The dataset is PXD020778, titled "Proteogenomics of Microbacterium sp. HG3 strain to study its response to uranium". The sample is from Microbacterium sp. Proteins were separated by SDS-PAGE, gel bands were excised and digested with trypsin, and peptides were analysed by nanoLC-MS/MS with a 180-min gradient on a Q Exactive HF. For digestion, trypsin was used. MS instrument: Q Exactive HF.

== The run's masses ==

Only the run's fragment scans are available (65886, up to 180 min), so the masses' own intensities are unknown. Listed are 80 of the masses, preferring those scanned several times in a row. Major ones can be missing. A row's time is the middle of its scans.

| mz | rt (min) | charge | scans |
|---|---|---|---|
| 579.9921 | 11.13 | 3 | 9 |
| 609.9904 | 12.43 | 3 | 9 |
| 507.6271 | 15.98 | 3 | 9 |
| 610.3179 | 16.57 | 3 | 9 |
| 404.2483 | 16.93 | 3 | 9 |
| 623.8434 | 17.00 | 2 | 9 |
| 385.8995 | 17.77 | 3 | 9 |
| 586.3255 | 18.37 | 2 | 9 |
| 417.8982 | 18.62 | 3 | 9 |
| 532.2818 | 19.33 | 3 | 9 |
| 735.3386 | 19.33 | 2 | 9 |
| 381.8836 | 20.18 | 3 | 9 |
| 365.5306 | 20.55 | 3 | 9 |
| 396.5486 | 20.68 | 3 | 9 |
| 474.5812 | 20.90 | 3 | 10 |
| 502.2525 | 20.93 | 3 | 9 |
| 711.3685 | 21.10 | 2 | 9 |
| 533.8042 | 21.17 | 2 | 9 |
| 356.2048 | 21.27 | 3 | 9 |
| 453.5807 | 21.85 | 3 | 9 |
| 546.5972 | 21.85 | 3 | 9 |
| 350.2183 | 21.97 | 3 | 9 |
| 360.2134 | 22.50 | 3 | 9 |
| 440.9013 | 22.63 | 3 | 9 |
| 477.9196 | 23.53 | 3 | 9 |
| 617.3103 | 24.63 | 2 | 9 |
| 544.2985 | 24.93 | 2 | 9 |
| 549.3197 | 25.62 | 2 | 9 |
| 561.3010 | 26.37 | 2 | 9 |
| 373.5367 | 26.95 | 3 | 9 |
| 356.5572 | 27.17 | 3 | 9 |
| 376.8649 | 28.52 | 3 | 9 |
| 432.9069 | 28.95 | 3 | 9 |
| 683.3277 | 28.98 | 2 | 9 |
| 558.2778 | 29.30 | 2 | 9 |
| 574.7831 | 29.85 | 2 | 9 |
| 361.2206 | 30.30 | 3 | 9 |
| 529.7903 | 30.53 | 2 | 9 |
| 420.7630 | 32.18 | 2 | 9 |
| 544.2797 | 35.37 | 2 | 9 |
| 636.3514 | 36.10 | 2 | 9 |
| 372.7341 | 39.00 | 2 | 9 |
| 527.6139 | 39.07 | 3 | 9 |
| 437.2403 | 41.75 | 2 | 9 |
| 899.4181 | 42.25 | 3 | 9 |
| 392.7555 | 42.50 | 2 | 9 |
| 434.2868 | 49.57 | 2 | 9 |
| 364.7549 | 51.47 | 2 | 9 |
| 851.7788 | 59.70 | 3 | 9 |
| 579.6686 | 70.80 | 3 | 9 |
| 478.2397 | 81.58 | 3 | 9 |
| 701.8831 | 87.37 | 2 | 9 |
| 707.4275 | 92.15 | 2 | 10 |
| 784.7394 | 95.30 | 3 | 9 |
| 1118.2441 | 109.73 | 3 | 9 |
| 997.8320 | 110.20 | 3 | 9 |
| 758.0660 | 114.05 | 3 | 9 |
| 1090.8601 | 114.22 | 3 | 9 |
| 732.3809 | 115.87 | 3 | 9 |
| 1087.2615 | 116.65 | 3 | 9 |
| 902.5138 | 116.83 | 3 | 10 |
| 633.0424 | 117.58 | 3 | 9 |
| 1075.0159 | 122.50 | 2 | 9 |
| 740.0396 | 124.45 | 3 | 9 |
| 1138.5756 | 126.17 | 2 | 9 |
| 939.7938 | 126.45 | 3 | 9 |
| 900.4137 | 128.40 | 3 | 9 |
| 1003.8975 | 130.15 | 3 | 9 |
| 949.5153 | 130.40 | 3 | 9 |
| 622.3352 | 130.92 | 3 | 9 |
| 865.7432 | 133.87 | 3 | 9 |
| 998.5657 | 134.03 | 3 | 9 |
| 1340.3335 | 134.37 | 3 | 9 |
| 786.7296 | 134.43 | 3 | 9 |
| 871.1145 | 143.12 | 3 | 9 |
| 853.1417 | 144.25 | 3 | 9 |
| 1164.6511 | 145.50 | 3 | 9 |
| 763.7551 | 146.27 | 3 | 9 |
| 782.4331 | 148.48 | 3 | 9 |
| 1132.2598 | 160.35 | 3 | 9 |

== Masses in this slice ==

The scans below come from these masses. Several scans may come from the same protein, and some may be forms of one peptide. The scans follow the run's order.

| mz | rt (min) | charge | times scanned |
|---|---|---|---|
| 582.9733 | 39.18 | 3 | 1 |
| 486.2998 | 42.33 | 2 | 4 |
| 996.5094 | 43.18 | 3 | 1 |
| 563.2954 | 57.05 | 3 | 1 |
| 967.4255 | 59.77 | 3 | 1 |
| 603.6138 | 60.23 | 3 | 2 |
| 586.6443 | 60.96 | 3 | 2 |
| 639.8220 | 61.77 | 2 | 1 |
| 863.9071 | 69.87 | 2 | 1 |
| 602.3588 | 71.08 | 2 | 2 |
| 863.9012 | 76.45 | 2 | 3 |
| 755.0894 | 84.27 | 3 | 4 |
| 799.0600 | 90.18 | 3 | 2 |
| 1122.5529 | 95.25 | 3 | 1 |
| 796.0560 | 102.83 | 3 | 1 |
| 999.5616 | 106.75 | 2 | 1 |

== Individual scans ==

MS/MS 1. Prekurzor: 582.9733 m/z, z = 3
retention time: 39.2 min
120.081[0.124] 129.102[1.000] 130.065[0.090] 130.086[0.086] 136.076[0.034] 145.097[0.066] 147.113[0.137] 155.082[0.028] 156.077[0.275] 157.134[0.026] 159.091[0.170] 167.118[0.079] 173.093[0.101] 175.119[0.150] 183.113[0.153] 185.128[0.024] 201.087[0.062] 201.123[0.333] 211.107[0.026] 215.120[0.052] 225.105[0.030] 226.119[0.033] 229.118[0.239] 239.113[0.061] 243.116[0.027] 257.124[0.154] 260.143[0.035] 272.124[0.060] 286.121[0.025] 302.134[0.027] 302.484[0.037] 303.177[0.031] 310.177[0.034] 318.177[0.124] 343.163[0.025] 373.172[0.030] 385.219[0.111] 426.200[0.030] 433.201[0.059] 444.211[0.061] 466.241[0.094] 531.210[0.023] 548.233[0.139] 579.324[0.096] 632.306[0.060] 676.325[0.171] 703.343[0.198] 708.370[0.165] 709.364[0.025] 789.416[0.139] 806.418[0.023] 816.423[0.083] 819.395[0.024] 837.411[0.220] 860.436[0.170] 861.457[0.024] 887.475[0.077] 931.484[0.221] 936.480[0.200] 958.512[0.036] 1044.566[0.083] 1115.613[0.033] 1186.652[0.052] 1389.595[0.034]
Peptide: KMTAEAALAALKDDGNK [99%]
Labelled peaks: y1-H2O (129.102), y1-NH3 (130.086), y1 (147.113), b2-NH3 (243.116), b2 (260.143), internal-AEA (272.124), internal-TAE (302.134), y3 (318.177), internal-AEAA (343.163), internal-TAEA (373.172), y4 (433.201), y9++ (466.241), y5-NH3 (531.210), y5 (548.233), b6 (632.306), y6 (676.325), b7 (703.343), y7 (789.416), b8 (816.423), y8 (860.436), b9 (887.475), y9 (931.484), b10 (958.512), y10 (1044.566), y11 (1115.613), y12 (1186.652)

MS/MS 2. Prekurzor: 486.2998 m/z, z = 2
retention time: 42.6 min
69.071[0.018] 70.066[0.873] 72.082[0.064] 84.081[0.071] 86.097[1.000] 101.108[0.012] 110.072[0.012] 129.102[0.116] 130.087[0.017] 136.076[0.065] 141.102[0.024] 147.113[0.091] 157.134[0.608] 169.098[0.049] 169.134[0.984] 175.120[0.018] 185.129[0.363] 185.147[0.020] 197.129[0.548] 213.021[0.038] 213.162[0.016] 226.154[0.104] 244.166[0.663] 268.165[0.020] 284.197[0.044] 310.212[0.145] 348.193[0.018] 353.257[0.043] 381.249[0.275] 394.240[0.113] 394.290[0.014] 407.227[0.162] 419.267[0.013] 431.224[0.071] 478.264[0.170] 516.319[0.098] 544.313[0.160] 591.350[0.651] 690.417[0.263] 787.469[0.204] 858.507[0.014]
Peptide: IAPVIAYPK [99%]
Labelled peaks: immonium P (70.066), immonium V (72.082), immonium K-NH3 (84.081), immonium L/I (86.097), immonium K (101.108), y1-H2O (129.102), y1-NH3 (130.087), immonium Y (136.076), internal-AP-CO (141.102), y1 (147.113), a2 (157.134), internal-AP (169.098), internal-PV-CO (169.134), b2 (185.129), internal-PV (197.129), internal-VI (213.162), y2-H2O (226.154), y2 (244.166), internal-APV (268.165), internal-VIA (284.197), internal-PVI (310.212), internal-IAY (348.193), a4 (353.257), b4 (381.249), y7++ (394.240), y3 (407.227), y4 (478.264), internal-PVIAY (544.313), y5 (591.350), y6 (690.417), y7 (787.469), y8 (858.507)

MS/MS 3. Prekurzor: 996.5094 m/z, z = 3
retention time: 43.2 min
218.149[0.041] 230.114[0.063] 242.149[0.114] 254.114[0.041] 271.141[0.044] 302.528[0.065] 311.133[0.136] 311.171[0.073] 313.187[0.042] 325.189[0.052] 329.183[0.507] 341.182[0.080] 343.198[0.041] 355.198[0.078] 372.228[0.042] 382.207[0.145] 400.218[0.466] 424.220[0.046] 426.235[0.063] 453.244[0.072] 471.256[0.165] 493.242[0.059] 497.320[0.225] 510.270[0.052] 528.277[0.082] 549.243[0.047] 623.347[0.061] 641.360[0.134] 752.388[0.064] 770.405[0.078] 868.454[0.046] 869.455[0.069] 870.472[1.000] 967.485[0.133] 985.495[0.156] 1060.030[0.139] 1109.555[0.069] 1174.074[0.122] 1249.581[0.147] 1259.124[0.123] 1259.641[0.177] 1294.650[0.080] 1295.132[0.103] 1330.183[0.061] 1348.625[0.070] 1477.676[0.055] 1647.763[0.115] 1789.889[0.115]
Peptide: SLQAAGLEVGSIQDVTPQAHN(+0.98)GC(+57.02)RPPKR [75%]; else SLQAAGLEVGSIQDVTPQAHNGC(+57.02)R(+0.98)PPKR [5%]; else none of these [20%]
Source protein: 30S ribosomal protein S11 (rpsK, A0ACD4B3U1, Microbacterium maritypicum)
Labelled peaks for the leading candidate: internal-LQ (242.149), internal-QAA (271.141), b3-H2O (311.171), internal-LQA (313.187), b3 (329.183), b4-H2O (382.207), b4 (400.218), internal-VTPQ (426.235), b5-H2O (453.244), b5 (471.256), y4 (497.320), b6-H2O (510.270), b6 (528.277), internal-PQAHN(+0.98) (549.243), b7-H2O (623.347), b7 (641.360), b8-H2O (752.388), b8 (770.405), b9 (869.455), y7 (870.472), y8 (985.495), y19++ (1060.030), y20++ (1109.555), y21++ (1174.074), y23++ (1259.124), b25++ (1294.650), y25++ (1330.183)

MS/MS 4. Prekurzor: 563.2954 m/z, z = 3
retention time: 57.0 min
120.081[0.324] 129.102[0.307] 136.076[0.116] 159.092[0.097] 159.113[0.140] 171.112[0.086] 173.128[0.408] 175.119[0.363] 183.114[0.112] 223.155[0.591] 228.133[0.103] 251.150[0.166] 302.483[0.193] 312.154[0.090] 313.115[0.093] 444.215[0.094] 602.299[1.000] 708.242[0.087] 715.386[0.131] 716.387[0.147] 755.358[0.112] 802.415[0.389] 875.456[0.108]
Peptide: LNDTIESLSLGNQQR [90%]
Source protein: ATP-binding cassette domain-containing protein (F6W70_01015, A0AAD3X5W7, Microbacterium maritypicum)
Labelled peaks: internal-LG (171.112), y1 (175.119), b2 (228.133), y5 (602.299), y6 (715.386), b7-H2O (755.358), y7 (802.415)

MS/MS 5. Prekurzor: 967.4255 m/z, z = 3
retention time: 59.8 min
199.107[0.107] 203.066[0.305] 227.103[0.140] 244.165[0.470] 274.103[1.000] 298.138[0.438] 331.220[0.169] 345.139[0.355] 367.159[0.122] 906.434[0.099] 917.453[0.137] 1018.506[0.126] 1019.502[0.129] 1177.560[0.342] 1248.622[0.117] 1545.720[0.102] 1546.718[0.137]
Peptide: none found

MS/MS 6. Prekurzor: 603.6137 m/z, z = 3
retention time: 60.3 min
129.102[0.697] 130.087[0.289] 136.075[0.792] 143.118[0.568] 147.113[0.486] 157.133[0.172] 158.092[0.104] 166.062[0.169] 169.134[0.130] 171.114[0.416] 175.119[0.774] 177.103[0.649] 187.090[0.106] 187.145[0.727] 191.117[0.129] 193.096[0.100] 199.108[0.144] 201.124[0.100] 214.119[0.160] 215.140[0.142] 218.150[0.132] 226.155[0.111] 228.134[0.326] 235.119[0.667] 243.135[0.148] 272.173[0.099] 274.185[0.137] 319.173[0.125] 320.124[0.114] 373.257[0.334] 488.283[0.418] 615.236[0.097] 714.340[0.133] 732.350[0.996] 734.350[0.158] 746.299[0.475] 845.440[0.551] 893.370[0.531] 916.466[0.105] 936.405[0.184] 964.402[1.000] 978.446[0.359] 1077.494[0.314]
Peptide: DDERTEFALEDDVVR [99%]
Labelled peaks: y1-NH3 (158.092), y1 (175.119), internal-LE-CO (215.140), internal-LE (243.135), y2 (274.185), y3 (373.257), y4 (488.283), y6-H2O (714.340), y6 (732.350), b6 (746.299), y7 (845.440), b7 (893.370), y8 (916.466), a8 (936.405), b8 (964.402), b9 (1077.494)

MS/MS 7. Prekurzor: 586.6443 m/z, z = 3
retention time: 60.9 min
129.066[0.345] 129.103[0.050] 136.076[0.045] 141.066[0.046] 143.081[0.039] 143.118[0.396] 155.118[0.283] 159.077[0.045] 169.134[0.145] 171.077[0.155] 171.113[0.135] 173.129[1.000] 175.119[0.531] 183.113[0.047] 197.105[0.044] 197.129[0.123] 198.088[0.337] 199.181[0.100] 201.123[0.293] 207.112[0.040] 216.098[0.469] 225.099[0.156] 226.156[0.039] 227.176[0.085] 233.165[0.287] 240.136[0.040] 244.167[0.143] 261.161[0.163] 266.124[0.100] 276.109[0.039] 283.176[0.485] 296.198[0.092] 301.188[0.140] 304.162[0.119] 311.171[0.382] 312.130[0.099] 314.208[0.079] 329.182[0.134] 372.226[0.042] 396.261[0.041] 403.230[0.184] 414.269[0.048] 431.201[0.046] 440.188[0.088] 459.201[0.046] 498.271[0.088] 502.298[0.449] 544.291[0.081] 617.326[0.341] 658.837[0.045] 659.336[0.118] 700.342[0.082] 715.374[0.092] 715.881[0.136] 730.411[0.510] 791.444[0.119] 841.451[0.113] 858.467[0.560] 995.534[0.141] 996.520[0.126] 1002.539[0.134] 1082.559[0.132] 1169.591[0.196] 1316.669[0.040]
Peptide: GASILFSSHQLDVVER [99%]
Source protein: ATP-binding cassette domain-containing protein (F6W70_01015, A0AAD3X5W7, Microbacterium maritypicum)
Labelled peaks: b2 (129.066), internal-AS-H2O (141.066), internal-AS (159.077), internal-SI-CO (173.129), y1 (175.119), internal-SI-H2O (183.113), internal-SH-CO (197.105), b3-H2O (198.088), internal-IL-CO (199.181), internal-SI (201.123), b3 (216.098), internal-SH (225.099), internal-IL (227.176), internal-LF-CO (233.165), internal-LF (261.161), internal-HQ (266.124), internal-SIL-H2O (296.198), a4 (301.188), y2 (304.162), b4-H2O (311.171), internal-SSH (312.130), internal-SIL (314.208), b4 (329.182), y3 (403.230), internal-SSHQ (440.188), internal-FSSH (459.201), y8++ (498.271), y4 (502.298), y5 (617.326), y11++ (658.837), y12++ (715.374), y12++ isotope (715.881), y6 (730.411), y7 (858.467), y8 (995.534), y9 (1082.559), y10 (1169.591), y11 (1316.669)

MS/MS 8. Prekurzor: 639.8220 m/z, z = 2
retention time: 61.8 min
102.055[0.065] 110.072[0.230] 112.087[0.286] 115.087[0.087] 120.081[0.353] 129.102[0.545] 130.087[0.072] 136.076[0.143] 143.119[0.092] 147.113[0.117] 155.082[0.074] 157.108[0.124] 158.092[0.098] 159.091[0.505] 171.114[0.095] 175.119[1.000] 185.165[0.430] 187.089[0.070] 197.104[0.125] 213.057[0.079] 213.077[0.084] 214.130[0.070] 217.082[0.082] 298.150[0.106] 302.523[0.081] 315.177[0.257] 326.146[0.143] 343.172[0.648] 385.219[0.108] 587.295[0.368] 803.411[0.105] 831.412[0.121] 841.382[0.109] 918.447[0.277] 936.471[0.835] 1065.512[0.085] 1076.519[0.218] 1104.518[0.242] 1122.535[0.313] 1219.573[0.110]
Peptide: RGEPFPFSWR [99%]
Source protein: ATP-dependent DNA ligase (NMQ05_15125, A0ACD4B400, Microbacterium maritypicum)
Labelled peaks: immonium E (102.055), immonium R-NH3 (112.087), immonium F (120.081), y1-H2O (157.108), y1-NH3 (158.092), immonium W (159.091), y1 (175.119), b2-NH3 (197.104), b2 (214.130), a3 (315.177), b3-NH3 (326.146), b3 (343.172), b5 (587.295), b7 (831.412), b8 (918.447), y7 (936.471), y8 (1065.512), b9 (1104.518), y9 (1122.535)

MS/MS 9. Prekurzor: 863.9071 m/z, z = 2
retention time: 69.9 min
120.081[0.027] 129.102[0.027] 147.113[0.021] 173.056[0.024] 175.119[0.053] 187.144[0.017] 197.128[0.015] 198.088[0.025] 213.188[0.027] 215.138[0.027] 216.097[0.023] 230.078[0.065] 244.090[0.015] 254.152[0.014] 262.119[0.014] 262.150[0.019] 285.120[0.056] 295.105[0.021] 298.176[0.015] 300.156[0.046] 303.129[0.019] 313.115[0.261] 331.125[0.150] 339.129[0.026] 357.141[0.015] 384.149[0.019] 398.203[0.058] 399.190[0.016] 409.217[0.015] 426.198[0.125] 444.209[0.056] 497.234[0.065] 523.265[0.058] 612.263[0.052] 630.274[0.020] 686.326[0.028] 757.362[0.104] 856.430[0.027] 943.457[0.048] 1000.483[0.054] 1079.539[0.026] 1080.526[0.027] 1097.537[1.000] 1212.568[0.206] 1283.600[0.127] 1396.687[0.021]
Peptide: N(+0.98)GGTLADPGSVAYNFSR [99%]
Source protein: Probable transcriptional regulatory protein F6W70_08635 (F6W70_08635, A0A4Y4BB00, Microbacterium maritypicum)
Labelled peaks: immonium F (120.081), b2 (173.056), y1 (175.119), internal-TL-CO (187.144), internal-TL-H2O (197.128), internal-GGT-H2O (198.088), internal-TL (215.138), internal-GGT (216.097), b3 (230.078), internal-NF (262.119), y2 (262.150), internal-LAD (300.156), a4 (303.129), b4-H2O (313.115), b4 (331.125), internal-DPGS (357.141), y3 (409.217), b5-H2O (426.198), b5 (444.209), b6-H2O (497.234), y4 (523.265), b7-H2O (612.263), b7 (630.274), y5 (686.326), y6 (757.362), y7 (856.430), y8 (943.457), y9 (1000.483), y10 (1097.537), y11 (1212.568), y12 (1283.600), y13 (1396.687)

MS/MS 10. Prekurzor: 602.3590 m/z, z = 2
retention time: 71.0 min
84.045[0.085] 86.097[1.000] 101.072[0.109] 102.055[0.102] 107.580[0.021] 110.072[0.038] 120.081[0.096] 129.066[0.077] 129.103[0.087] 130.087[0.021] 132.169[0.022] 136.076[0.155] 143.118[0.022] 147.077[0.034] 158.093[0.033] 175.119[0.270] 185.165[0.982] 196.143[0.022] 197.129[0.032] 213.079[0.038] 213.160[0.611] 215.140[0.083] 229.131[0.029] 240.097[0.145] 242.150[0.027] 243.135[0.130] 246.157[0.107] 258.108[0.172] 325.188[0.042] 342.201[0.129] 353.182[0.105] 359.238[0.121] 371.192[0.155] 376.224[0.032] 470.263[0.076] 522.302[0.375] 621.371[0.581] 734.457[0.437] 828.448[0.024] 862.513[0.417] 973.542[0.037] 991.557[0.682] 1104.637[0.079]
Peptide: VLEQIVYLAR [99%]
Source protein: ATP-binding cassette domain-containing protein (F6W70_01015, A0AAD3X5W7, Microbacterium maritypicum)
Labelled peaks: immonium E-H2O (84.045), immonium L/I (86.097), immonium Q (101.072), immonium E (102.055), immonium Y (136.076), y1-NH3 (158.093), y1 (175.119), a2 (185.165), b2 (213.160), internal-LE-CO (215.140), y2-NH3 (229.131), internal-EQ-H2O (240.097), internal-QI (242.150), internal-LE (243.135), y2 (246.157), internal-EQ (258.108), b3 (342.201), internal-LEQ-H2O (353.182), y3 (359.238), internal-LEQ (371.192), internal-IVY (376.224), b4 (470.263), y4 (522.302), y5 (621.371), y6 (734.457), b7-NH3 (828.448), y7 (862.513), y8-H2O (973.542), y8 (991.557), y9 (1104.637)

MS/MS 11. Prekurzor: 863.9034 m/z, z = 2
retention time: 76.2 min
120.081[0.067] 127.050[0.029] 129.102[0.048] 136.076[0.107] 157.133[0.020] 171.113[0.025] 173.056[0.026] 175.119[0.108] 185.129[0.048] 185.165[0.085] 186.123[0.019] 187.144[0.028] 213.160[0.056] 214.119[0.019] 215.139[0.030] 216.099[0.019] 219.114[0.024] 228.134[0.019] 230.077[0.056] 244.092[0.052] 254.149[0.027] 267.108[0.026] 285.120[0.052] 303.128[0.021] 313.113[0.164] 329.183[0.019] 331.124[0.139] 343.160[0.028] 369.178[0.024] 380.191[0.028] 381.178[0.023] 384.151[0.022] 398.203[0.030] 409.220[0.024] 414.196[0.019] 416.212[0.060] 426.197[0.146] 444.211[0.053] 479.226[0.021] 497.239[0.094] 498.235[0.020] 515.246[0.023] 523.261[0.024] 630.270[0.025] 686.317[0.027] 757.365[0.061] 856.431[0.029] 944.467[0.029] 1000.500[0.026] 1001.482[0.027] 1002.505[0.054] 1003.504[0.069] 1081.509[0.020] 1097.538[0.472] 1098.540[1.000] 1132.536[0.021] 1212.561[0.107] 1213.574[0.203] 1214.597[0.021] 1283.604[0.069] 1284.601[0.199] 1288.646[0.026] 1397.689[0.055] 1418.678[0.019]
Same precursor as scan 9, but 6 min later. The peaks in common include scan 9's y3, y4, y5, y6, y7, y10, y11 and y12.
Peptide: N(+0.98)GGTLADPGSVAYNFSR [99%]
Source protein: Probable transcriptional regulatory protein F6W70_08635 (F6W70_08635, A0A4Y4BB00, Microbacterium maritypicum)
Labelled peaks: immonium F (120.081), immonium Y (136.076), internal-LA-CO (157.133), internal-VA (171.113), b2 (173.056), y1 (175.119), internal-LA (185.129), internal-TL-CO (187.144), internal-TL (215.139), internal-GGT (216.099), b3 (230.077), a4 (303.128), b4-H2O (313.113), internal-GGTL (329.183), b4 (331.124), y3 (409.220), a5 (416.212), b5-H2O (426.197), b5 (444.211), b6-H2O (497.239), b6 (515.246), y4 (523.261), b7 (630.270), y5 (686.317), y6 (757.365), y7 (856.431), y10 (1097.538), y11 (1212.561), y12 (1283.604)

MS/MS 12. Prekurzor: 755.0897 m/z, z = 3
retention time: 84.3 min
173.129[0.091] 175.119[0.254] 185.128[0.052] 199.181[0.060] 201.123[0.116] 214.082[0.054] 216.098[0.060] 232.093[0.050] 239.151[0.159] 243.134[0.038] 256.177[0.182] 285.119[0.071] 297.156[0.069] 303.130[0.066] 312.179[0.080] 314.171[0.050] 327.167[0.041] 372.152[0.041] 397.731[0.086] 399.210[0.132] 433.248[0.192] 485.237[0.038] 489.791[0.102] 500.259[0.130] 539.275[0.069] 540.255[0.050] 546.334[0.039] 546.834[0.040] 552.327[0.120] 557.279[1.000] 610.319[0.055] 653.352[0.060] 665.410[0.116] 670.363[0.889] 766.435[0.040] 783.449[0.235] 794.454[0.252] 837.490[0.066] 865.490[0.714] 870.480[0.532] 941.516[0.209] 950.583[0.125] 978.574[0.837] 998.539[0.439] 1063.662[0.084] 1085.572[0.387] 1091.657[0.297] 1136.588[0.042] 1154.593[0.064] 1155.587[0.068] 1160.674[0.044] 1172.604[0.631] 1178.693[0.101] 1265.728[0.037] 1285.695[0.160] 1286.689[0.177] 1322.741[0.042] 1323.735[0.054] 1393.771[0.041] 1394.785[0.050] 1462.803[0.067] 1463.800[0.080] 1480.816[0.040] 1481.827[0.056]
Peptide: VRPAQLEALLSSGASILGTSHR [99%]
Labelled peaks: internal-LS-CO (173.129), y1 (175.119), internal-AL (185.128), internal-LS (201.123), internal-SSG-H2O (214.082), internal-SGA (216.098), internal-SSG (232.093), b2-NH3 (239.151), internal-LE (243.134), b2 (256.177), internal-PAQ (297.156), internal-SSGA (303.130), y2 (312.179), internal-LEA (314.171), b7++ (397.731), y3 (399.210), b8++ (433.248), b9++ (489.791), y4 (500.259), y5-NH3 (540.255), b10++ (546.334), b10++ isotope (546.834), b5 (552.327), y5 (557.279), internal-PAQLEA (610.319), b6 (665.410), y6 (670.363), y7 (783.449), b7 (794.454), a8 (837.490), b8 (865.490), y8 (870.480), y9 (941.516), a9 (950.583), b9 (978.574), y10 (998.539), a10 (1063.662), y11 (1085.572), b10 (1091.657), y12-H2O (1154.593), y12-NH3 (1155.587), b11-H2O (1160.674), y12 (1172.604), b11 (1178.693), b12 (1265.728), y13 (1285.695), y13 isotope (1286.689), b13 (1322.741), b13 isotope (1323.735), b14 (1393.771), b14 isotope (1394.785), b15-H2O (1462.803), b15-NH3 (1463.800), b15 (1480.816), b15 isotope (1481.827)

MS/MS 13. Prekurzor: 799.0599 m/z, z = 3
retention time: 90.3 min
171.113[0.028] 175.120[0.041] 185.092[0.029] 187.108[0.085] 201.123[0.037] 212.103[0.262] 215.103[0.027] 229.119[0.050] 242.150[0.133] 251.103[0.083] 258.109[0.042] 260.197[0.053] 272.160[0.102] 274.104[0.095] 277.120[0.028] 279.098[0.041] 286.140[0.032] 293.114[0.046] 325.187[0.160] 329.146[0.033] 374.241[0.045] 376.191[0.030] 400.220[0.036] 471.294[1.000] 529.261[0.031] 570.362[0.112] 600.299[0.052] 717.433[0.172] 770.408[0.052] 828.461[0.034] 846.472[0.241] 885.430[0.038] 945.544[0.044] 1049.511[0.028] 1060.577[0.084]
Peptide: SALQEAGIDYESADVEFVPNLK [99%]
Source protein: Probable transcriptional regulatory protein F6W70_08635 (F6W70_08635, A0A4Y4BB00, Microbacterium maritypicum)
Labelled peaks: internal-GI (171.113), internal-DV-CO (187.108), internal-ID-CO (201.123), internal-PN (212.103), internal-DV (215.103), internal-ID (229.119), internal-LQ (242.150), internal-DY-CO (251.103), internal-QE (258.109), y2 (260.197), b3 (272.160), internal-SAD (274.104), internal-EF (277.120), internal-DY (279.098), internal-GID (286.140), internal-YE (293.114), internal-PNL (325.187), internal-QEA (329.146), y3 (374.241), internal-VEF (376.191), b4 (400.220), y4 (471.294), b5 (529.261), y5 (570.362), b6 (600.299), y6 (717.433), b8 (770.408), y7-H2O (828.461), y7 (846.472), b9 (885.430), y8 (945.544), y9 (1060.577)

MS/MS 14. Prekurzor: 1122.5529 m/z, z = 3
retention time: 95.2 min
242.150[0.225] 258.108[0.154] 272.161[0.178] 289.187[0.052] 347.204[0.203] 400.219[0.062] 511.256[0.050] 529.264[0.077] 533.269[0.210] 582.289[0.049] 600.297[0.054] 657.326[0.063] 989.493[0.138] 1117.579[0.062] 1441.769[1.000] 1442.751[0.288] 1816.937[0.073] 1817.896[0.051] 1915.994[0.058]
Relative to scan 13, this peptide measures about 970.48 Da heavier. The peaks in common include that scan's b3, b4, b5 and b6. Moved by the same mass: that scan's y4 to 1441.769 (y13 here), y7 to 1816.937 (y16 here), y8 to 1915.994 (y17 here).
Peptide: SALQEAGIDYESADVEFVPNLKVEIDADTAR [90%]
Source protein: Probable transcriptional regulatory protein F6W70_08635 (F6W70_08635, A0A4Y4BB00, Microbacterium maritypicum)
Labelled peaks: internal-LQ (242.150), internal-QE (258.108), b3 (272.161), y3 (347.204), b4 (400.219), b5-H2O (511.256), b5 (529.264), y5 (533.269), b6-H2O (582.289), b6 (600.297), b7 (657.326), y9 (989.493), y10 (1117.579), y13 (1441.769), y16 (1816.937), y17 (1915.994)

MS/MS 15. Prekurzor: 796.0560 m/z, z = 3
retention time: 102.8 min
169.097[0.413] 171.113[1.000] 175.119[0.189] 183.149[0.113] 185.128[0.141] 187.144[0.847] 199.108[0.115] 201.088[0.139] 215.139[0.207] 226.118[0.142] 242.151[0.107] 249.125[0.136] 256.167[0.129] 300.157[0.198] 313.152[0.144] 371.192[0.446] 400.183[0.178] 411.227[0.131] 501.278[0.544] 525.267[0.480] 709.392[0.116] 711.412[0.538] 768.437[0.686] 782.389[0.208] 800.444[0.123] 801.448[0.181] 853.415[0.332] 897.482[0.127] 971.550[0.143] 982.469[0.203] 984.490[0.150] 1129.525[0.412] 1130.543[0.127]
Peptide: GLEAIATAPTNSMFEAAWNTYK [90%]
Labelled peaks: b2 (171.113), internal-AIA (256.167), b3 (300.157), internal-PTN (313.152), b4 (371.192), internal-PTNS (400.183), y3 (411.227), y4 (525.267), b8-H2O (709.392), y6 (782.389), y7 (853.415), y8 (982.469), y9 (1129.525)

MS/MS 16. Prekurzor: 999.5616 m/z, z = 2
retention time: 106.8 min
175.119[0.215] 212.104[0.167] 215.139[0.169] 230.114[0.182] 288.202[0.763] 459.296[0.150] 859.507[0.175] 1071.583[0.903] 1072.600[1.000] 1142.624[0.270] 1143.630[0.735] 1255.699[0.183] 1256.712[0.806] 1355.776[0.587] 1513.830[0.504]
Peptide: AAITQSAVLAPDLVLMDIR via the M+1 peak [90%]
Labelled peaks: y1 (175.119), y2 (288.202), y7 (859.507), y9 (1071.583), y10 (1142.624), y10 isotope (1143.630), y11 (1255.699), y11 isotope (1256.712)

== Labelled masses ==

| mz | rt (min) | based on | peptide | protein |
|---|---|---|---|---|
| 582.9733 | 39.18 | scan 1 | KMTAEAALAALKDDGNK | - |
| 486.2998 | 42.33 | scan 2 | IAPVIAYPK | - |
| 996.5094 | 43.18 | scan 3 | SLQAAGLEVGSIQDVTPQAHN(+0.98)GC(+57.02)RPPKR (site uncertain) | rpsK |
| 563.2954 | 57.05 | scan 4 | LNDTIESLSLGNQQR | ATP-binding cassette domain-containing protein (A0AAD3X5W7) |
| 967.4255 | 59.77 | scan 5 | no label | - |
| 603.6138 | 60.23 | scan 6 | DDERTEFALEDDVVR | - |
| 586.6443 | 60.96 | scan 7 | GASILFSSHQLDVVER | ATP-binding cassette domain-containing protein (A0AAD3X5W7) |
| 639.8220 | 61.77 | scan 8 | RGEPFPFSWR | ATP-dependent DNA ligase (A0ACD4B400) |
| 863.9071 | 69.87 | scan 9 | N(+0.98)GGTLADPGSVAYNFSR | Probable transcriptional regulatory protein F6W70_08635 (A0A4Y4BB00) |
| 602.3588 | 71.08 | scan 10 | VLEQIVYLAR | ATP-binding cassette domain-containing protein (A0AAD3X5W7) |
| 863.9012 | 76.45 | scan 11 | N(+0.98)GGTLADPGSVAYNFSR | Probable transcriptional regulatory protein F6W70_08635 (A0A4Y4BB00) |
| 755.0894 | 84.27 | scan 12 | VRPAQLEALLSSGASILGTSHR | - |
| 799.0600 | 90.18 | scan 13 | SALQEAGIDYESADVEFVPNLK | Probable transcriptional regulatory protein F6W70_08635 (A0A4Y4BB00) |
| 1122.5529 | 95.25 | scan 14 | SALQEAGIDYESADVEFVPNLKVEIDADTAR | Probable transcriptional regulatory protein F6W70_08635 (A0A4Y4BB00) |
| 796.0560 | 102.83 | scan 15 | GLEAIATAPTNSMFEAAWNTYK | - |
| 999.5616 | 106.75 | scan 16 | AAITQSAVLAPDLVLMDIR via the M+1 peak | - |

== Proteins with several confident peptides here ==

- Scans 4, 7 and 10: 3 peptides of ATP-binding cassette domain-containing protein (F6W70_01015, A0AAD3X5W7, Microbacterium maritypicum). These scans cover residues 88-97, 123-137 and 179-194 of its 294 residues.
- Scans 9, 11, 13 and 14: 3 peptides of Probable transcriptional regulatory protein F6W70_08635 (F6W70_08635, A0A4Y4BB00, Microbacterium maritypicum). These scans cover residues 121-137 and 186-216 of its 253 residues.